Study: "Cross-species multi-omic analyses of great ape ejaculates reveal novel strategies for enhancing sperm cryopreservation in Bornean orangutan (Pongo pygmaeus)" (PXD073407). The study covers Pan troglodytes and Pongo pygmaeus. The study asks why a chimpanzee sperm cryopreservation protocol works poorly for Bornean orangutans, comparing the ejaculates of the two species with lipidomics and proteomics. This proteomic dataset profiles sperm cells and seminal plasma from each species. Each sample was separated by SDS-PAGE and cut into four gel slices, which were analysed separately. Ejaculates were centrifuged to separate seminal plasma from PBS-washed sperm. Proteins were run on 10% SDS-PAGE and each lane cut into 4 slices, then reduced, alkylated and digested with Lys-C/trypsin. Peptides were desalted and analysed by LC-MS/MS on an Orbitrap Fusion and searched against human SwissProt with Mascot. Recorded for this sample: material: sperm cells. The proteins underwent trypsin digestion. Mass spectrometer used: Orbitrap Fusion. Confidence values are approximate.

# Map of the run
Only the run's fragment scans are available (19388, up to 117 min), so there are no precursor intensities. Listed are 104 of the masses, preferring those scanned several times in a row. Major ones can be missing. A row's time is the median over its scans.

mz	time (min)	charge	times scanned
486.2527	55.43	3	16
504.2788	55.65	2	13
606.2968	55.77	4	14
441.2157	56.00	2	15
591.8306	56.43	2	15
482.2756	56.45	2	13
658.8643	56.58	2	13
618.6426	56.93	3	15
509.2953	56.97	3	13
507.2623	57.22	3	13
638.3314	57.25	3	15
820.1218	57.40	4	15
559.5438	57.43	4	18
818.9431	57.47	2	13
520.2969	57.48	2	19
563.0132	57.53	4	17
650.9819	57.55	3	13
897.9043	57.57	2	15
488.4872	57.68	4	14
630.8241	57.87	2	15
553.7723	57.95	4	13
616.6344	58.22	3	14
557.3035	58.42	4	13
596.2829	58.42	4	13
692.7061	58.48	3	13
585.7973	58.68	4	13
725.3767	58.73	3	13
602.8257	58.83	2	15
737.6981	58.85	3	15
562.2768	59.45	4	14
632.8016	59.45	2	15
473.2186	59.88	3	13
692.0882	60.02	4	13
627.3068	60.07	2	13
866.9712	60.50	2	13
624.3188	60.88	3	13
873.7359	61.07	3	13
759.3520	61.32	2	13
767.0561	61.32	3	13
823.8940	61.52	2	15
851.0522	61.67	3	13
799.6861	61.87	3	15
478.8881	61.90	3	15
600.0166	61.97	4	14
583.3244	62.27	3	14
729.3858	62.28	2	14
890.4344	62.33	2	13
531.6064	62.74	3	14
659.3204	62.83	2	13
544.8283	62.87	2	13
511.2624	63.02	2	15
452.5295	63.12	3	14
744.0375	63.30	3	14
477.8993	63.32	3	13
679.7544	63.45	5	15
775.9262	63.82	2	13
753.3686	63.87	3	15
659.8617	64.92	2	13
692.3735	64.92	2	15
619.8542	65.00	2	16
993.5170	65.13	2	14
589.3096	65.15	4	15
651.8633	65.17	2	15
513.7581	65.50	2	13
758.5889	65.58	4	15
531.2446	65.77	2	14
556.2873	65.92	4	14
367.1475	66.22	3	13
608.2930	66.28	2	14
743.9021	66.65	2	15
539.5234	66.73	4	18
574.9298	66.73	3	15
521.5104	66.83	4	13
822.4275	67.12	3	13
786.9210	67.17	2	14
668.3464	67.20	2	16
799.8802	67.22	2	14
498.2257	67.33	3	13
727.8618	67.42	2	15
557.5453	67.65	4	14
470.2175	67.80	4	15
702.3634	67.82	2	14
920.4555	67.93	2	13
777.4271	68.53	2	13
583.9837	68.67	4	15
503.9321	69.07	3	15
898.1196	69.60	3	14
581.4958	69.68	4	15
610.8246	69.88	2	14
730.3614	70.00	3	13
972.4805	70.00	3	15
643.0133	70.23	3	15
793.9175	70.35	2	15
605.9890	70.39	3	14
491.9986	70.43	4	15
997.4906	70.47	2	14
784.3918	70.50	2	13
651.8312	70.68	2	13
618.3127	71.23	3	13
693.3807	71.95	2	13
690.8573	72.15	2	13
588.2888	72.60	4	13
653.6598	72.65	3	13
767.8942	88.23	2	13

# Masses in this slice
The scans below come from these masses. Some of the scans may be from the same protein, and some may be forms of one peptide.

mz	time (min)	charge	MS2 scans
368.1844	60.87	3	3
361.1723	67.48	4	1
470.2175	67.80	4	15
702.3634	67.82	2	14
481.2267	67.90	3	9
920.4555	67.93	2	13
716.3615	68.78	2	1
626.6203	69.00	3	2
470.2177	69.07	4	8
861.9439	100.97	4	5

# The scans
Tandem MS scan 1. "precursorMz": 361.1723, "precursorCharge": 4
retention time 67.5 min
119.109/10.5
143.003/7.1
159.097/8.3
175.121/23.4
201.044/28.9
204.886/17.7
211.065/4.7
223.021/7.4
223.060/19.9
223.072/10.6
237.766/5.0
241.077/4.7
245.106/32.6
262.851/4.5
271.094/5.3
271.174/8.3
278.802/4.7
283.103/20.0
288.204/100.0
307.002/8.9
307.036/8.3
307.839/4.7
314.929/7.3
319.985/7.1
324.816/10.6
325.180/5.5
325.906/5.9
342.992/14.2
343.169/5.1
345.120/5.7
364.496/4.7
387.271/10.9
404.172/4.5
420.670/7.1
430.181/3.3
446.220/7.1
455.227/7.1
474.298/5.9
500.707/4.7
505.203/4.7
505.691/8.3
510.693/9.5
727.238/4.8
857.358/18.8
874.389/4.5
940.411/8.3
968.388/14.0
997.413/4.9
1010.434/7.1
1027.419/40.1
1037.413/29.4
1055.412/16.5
Peak assignments: y1 = 175.121, y2 = 288.204, y3 = 387.271, y4 = 474.298, b7 = 727.238, b9 = 968.388, b10 = 1055.412, y2-NH3 = 271.174, b10-H2O = 1037.413, a10 = 1027.419
Candidate sequences: {"GC(+57.02)SVGEVLQSVLR plus a calcium ion in place of two protons (+37.947 Da), site not determined": "40%", "something unlisted": "60%"}

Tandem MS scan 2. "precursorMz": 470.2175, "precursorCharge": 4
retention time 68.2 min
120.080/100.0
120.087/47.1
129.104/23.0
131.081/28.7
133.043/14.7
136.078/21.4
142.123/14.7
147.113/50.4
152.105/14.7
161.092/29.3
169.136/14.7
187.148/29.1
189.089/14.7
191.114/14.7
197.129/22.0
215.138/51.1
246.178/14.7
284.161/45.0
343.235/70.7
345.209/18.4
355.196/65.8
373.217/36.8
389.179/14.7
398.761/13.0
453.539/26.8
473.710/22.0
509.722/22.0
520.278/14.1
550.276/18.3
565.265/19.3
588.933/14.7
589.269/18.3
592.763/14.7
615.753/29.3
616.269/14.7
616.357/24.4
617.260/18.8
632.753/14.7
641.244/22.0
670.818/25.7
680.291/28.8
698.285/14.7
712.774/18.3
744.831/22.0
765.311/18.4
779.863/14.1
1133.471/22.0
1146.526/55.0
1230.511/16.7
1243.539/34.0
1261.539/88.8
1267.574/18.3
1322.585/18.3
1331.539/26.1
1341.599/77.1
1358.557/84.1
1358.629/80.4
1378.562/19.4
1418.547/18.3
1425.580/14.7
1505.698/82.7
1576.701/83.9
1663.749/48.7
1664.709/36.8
Peak assignments: y1 = 147.113, y2 = 246.178, y3 = 343.235, y5 = 616.357, y7++ = 473.710, y9 = 1146.526, y10 = 1261.539, y13 = 1576.701, y14 = 1663.749, b2 = 215.138, b5 = 520.278, y1-H2O = 129.104, y10-H2O = 1243.539, y12-NH3++ = 744.831, y13-H2O++ = 779.863, b2-H2O = 197.129, b3-H2O = 284.161, b4-H2O = 355.196, internal-TS-CO = 161.092, internal-TS = 189.089, imm. F = 120.080, imm. C(cam) = 133.043, imm. Y = 136.078
Candidate sequences: {"LTSAFPDSLYEC(+57.02)LPVK, carrying a calcium ion in place of two protons (+37.947 Da) at an undetermined site": "90%"}

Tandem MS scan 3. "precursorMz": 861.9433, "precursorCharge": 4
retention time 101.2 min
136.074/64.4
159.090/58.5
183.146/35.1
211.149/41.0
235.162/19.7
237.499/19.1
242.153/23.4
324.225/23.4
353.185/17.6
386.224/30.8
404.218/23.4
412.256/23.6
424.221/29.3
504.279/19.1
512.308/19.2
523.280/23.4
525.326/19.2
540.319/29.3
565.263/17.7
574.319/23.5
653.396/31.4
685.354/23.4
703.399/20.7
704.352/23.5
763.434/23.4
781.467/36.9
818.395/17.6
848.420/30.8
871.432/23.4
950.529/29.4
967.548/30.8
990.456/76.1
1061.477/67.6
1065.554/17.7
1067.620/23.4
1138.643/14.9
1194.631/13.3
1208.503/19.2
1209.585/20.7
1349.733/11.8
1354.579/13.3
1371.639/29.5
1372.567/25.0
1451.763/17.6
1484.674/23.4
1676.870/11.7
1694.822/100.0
Peak assignments: y3 = 404.218, y5 = 574.319, y7 = 818.395, y9 = 990.456, y10 = 1061.477, y12 = 1371.639, y13 = 1484.674, y15 = 1694.822, b2 = 242.153, b5 = 540.319, b6 = 653.396, b7 = 781.467, b8 = 967.548, y6-H2O = 685.354, y12-NH3 = 1354.579, b3-NH3 = 353.185, b4-NH3 = 424.221, b5-NH3 = 523.280, b7-H2O = 763.434, b8-NH3 = 950.529, internal-LQAV = 412.256, imm. Y = 136.074, imm. W = 159.090
Candidate sequences: {"QLQAVLQWVAASELNVPILYFAGDDEGIQEK": "90%"}

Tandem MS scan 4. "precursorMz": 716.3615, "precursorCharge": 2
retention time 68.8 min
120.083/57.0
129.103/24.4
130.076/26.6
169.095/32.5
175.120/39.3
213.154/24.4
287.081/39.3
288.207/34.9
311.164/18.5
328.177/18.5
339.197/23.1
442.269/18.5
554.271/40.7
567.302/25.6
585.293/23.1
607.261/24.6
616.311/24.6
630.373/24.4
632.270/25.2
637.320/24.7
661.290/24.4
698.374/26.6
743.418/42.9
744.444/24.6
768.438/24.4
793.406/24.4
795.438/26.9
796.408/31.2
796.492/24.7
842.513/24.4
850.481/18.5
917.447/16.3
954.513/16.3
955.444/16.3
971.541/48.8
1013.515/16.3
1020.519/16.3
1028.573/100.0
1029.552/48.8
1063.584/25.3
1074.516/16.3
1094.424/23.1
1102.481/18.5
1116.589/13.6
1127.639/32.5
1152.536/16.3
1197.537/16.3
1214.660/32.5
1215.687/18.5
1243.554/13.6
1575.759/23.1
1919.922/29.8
Peak assignments: y1 = 175.120, y2 = 288.207, y7 = 842.513, y8 = 971.541, y9 = 1028.573, y10 = 1127.639, y11 = 1214.660, y8-NH3 = 954.513, b3-H2O = 287.081
Candidate sequences: {"GC(+57.02)SVGEVLQS(+27.99)VLR": "80%", "something unlisted": "20%"}

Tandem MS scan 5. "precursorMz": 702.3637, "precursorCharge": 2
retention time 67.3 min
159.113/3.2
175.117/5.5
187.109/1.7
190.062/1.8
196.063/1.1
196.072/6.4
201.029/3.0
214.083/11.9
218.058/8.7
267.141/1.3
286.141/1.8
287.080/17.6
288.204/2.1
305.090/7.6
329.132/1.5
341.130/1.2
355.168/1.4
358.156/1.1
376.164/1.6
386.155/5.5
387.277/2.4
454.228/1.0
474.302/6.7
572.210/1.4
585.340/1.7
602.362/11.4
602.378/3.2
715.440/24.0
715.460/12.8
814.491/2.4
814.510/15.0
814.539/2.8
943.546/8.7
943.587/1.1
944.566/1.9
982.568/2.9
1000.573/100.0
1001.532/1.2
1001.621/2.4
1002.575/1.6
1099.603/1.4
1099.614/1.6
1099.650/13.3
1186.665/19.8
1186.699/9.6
Peak assignments: y1 = 175.117, y2 = 288.204, y3 = 387.277, y4 = 474.302, y5 = 602.362, y6 = 715.440, y7 = 814.510, y8 = 943.546, y9 = 1000.573, y10 = 1099.650, y11 = 1186.665, b2 = 218.058, b3 = 305.090, y5-NH3 = 585.340, y9-H2O = 982.568, b3-H2O = 287.080, b4-H2O = 386.155, b6-H2O = 572.210, a2 = 190.062
Candidate sequences: {"GC(+57.02)SVGEVLQSVLR": "99%"}

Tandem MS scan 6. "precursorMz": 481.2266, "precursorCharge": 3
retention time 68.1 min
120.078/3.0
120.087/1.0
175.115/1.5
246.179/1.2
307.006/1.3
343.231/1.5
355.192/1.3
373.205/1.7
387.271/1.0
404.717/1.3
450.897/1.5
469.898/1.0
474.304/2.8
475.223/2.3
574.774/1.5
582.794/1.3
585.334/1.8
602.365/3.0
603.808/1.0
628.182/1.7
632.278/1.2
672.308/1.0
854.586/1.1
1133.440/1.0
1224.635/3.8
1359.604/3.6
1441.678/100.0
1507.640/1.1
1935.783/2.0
Peak assignments: y3 = 387.271, y4 = 474.304, y5 = 602.365, y11 = 1224.635, b6 = 628.182, y5-NH3 = 585.334
Candidate sequences: {"GC(+57.02)SVGEVLQSVLR + a potassium ion in place of a proton (+37.956 Da) (site open)": "40%", "something unlisted": "60%"}

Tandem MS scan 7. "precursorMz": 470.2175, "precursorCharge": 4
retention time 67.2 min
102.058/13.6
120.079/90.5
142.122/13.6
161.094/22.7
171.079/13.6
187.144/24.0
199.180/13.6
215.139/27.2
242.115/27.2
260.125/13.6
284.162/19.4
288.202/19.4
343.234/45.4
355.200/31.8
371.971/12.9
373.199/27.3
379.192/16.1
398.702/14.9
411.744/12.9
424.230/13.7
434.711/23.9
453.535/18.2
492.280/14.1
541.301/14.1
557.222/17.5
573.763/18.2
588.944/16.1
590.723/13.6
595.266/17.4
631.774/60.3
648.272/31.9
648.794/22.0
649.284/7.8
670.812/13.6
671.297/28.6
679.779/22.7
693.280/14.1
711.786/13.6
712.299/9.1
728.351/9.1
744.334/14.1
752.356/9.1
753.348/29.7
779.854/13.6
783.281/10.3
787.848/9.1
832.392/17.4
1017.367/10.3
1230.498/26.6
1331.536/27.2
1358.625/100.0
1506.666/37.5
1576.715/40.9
Peak assignments: y3 = 343.234, y6++ = 373.199, y11 = 1358.625, y12++ = 753.348, y13 = 1576.715, b2 = 215.139, y11-H2O++ = 670.812, y11-NH3++ = 671.297, y12-H2O++ = 744.334, y13-H2O++ = 779.854, b3-H2O = 284.162, b4-H2O = 355.200, a2 = 187.144, internal-TSA-H2O = 242.115, internal-TSA = 260.125, imm. F = 120.079
Candidate sequences: {"LTSAFPDSLYEC(+57.02)LPVK + a potassium ion in place of a proton (+37.956 Da) (site open)": "30%", "something unlisted": "70%"}

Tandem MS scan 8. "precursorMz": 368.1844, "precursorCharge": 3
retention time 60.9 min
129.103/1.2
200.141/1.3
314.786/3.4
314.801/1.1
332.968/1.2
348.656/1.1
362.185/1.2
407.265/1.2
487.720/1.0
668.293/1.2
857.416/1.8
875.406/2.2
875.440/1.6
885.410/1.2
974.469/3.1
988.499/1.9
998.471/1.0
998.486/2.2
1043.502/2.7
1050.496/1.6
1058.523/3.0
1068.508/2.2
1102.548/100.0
Peak assignments: y3 = 407.265, y7 = 875.406, y8 = 988.499, y1-H2O = 129.103, y7-H2O = 857.416, a2 = 200.141, precursor-H2O+++ = 362.185, precursor = 1102.548
Candidate sequences: {"NLLSETIFK plus a calcium ion in place of two protons (+37.947 Da), site not determined": "40%", "something unlisted": "60%"}

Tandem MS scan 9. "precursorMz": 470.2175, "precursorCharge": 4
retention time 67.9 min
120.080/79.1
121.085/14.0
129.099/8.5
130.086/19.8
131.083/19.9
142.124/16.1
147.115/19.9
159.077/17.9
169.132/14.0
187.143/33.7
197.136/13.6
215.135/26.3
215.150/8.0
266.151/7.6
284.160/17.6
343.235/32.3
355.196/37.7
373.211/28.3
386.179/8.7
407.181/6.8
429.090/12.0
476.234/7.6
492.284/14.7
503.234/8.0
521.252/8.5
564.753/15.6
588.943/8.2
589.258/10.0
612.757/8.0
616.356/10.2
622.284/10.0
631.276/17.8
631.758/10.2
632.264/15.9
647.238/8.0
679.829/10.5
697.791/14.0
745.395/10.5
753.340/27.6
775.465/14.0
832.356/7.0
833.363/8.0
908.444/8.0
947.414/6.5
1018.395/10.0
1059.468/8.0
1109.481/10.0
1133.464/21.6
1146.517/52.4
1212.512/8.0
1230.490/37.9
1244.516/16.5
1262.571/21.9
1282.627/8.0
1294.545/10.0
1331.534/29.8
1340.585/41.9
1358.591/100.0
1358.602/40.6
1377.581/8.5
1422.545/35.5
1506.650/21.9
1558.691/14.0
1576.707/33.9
Peak assignments: no assignments
Candidate sequences: unidentified

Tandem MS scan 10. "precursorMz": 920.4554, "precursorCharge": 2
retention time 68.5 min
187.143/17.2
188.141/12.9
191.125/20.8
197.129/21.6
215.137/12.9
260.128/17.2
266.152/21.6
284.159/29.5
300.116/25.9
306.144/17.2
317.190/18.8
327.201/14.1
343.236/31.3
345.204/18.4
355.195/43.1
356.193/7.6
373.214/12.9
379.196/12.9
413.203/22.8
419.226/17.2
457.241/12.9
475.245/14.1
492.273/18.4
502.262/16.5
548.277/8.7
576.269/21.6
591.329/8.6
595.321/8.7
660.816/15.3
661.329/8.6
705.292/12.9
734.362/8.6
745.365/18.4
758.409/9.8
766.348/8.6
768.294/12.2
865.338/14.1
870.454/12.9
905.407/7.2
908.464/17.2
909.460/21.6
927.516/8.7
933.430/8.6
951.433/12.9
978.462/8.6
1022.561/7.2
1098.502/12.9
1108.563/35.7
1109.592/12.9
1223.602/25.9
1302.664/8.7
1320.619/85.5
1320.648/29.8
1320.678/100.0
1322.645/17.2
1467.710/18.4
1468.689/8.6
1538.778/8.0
Relative to scan 2, the neutral mass is about 37.94 Da lighter. Shared peaks include that scan's b2 and y3. Shifted by that mass: scan 2's y9 to 1108.563, y10 to 1223.602, y13 to 1538.778.
Peak assignments: y3 = 343.236, y7 = 908.464, y9 = 1108.563, y10 = 1223.602, y11 = 1320.648, y11++ = 660.816, y12 = 1467.710, y12++ = 734.362, y13 = 1538.778, b2 = 215.137, b4 = 373.214, y11-H2O = 1302.664, b2-H2O = 197.129, b3-H2O = 284.159, b4-H2O = 355.195, b5-H2O = 502.262, a2 = 187.143, internal-SAF = 306.144, internal-PDSL = 413.203, internal-PDSLY = 576.269
Candidate sequences: {"LTSAFPDSLYEC(+57.02)LPVK": "99%"}

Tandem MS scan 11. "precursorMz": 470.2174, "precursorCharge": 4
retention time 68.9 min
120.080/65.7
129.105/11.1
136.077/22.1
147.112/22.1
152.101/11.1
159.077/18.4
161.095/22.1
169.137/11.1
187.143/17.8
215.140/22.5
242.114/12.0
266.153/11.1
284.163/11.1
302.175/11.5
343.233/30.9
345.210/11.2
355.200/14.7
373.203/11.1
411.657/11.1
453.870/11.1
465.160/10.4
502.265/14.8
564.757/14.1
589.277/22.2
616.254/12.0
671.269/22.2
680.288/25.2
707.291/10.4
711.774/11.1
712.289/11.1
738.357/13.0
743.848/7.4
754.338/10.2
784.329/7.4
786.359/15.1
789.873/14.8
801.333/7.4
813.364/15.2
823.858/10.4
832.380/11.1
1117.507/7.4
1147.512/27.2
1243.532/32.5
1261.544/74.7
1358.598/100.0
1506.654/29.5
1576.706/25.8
Peak assignments: y1 = 147.112, y3 = 343.233, y10 = 1261.544, y11 = 1358.598, y13 = 1576.706, y14++ = 832.380, b2 = 215.140, b3 = 302.175, b4 = 373.203, y10-H2O = 1243.532, y14-NH3++ = 823.858, b3-H2O = 284.163, b4-H2O = 355.200, b5-H2O = 502.265, a2 = 187.143, internal-SA = 159.077, imm. F = 120.080, imm. Y = 136.077
Candidate sequences: {"LTSAFPDSLYEC(+57.02)LPVK plus a calcium ion in place of two protons (+37.947 Da), site not determined": "40%", "something unlisted": "60%"}

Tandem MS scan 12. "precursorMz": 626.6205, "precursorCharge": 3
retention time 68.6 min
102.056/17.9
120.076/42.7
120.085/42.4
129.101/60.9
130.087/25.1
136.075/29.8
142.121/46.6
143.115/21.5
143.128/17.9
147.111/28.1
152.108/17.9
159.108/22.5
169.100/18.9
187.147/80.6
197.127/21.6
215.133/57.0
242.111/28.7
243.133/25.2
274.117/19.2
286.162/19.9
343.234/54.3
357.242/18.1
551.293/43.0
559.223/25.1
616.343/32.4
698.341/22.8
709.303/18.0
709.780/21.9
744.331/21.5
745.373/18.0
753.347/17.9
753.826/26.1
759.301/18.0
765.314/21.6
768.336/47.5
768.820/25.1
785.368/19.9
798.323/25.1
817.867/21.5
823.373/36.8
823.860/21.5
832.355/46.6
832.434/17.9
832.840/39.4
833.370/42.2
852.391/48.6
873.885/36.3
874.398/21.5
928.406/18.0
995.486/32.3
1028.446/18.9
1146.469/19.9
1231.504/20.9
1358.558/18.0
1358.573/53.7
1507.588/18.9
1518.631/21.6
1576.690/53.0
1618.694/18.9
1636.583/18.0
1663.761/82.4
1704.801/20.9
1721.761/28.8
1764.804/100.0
The same neutral mass as scan 2, at another charge and at about the same time. A modification may sit on another residue here, which would move the fragments between the two sites. Shared peaks include that scan's y1, y3, y5, y13 and y14.
Peak assignments: y1 = 147.111, y3 = 343.234, y5 = 616.343, y6 = 745.373, y11 = 1358.573, y12++ = 753.347, y13 = 1576.690, y14 = 1663.761, y14++ = 832.355, y15 = 1764.804, y1-H2O = 129.101, y1-NH3 = 130.087, y12-H2O++ = 744.331, y14-H2O++ = 823.373, y14-NH3++ = 823.860, y15-H2O++ = 873.885, y15-NH3++ = 874.398, b2-H2O = 197.127, a2 = 187.147, imm. Y = 136.075
Candidate sequences: {"LTSAFPDSLYEC(+57.02)LPVK and a calcium ion in place of two protons (+37.947 Da), position not fixed by the fragments": "90%"}

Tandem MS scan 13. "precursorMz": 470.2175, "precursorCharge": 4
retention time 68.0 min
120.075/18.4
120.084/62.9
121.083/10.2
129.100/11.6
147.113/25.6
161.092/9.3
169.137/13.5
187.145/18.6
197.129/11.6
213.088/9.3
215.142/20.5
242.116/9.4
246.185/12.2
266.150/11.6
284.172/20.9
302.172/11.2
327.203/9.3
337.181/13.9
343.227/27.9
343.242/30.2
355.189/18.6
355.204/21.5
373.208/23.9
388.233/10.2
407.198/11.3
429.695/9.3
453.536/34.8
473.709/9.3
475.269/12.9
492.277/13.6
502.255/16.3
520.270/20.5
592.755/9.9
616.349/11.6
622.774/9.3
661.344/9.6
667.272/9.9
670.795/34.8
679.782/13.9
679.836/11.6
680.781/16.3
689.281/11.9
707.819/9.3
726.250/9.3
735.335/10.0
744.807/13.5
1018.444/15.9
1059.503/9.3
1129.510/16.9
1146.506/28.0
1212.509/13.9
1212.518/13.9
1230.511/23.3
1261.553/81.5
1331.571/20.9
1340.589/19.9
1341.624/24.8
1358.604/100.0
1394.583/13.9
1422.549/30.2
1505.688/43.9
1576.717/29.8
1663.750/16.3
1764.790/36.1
Same precursor as scan 2 and at about the same time. Recurring here: scan 2's y1, y2, y5, y7++, y9, y10, y13 and y14.
Peak assignments: y1 = 147.113, y2 = 246.185, y5 = 616.349, y7++ = 473.709, y8 = 1059.503, y9 = 1146.506, y10 = 1261.553, y11 = 1358.604, y12 = 1505.688, y13 = 1576.717, y14 = 1663.750, y15 = 1764.790, b2 = 215.142, b3 = 302.172, b4 = 373.208, b5 = 520.270, b12 = 1422.549, y9-NH3 = 1129.510, y10-NH3++ = 622.774, y11-H2O = 1340.589, y11-H2O++ = 670.795, b2-H2O = 197.129, b4-H2O = 355.204, a2 = 187.145, internal-PD = 213.088, imm. F = 120.084
Candidate sequences: {"LTSAFPDSLYEC(+57.02)LPVK with a calcium ion in place of two protons (+37.947 Da); the site is not settled": "90%"}

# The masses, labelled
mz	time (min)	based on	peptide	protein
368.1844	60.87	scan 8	NLLSETIFK with a calcium ion in place of two protons (+37.947 Da) (unlocalised) (only a guess)	AKAP3, if the peptide is right
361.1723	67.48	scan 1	GC(+57.02)SVGEVLQSVLR with a calcium ion in place of two protons (+37.947 Da); the site is not settled (only a guess)	AKAP3, if the peptide is right
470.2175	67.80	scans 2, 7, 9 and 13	LTSAFPDSLYEC(+57.02)LPVK + a calcium ion in place of two protons (+37.947 Da) (site open)	AKAP3
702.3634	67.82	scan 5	GC(+57.02)SVGEVLQSVLR	AKAP3
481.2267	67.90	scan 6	GC(+57.02)SVGEVLQSVLR + a potassium ion in place of a proton (+37.956 Da) (site open) (only a guess)	AKAP3, if the peptide is right
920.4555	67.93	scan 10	LTSAFPDSLYEC(+57.02)LPVK	AKAP3
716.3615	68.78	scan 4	GC(+57.02)SVGEVLQS(+27.99)VLR (uncertain)	AKAP3, if the peptide is right
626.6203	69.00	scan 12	LTSAFPDSLYEC(+57.02)LPVK with a calcium ion in place of two protons (+37.947 Da); the site is not settled	AKAP3
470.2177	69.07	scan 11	LTSAFPDSLYEC(+57.02)LPVK, carrying a calcium ion in place of two protons (+37.947 Da) at an undetermined site (only a guess)	AKAP3, if the peptide is right
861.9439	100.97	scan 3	QLQAVLQWVAASELNVPILYFAGDDEGIQEK	AKAP3

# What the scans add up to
- Scans 2, 3, 5, 10, 12 and 13: 3 peptides of AKAP3 isoform 1 (AKAP3, A0A6D2XEQ1). These scans cover residues 711-726, 777-807 and 819-831 of its 858 residues. Scans 1, 4, 6, 7, 8 and 11 may belong here too.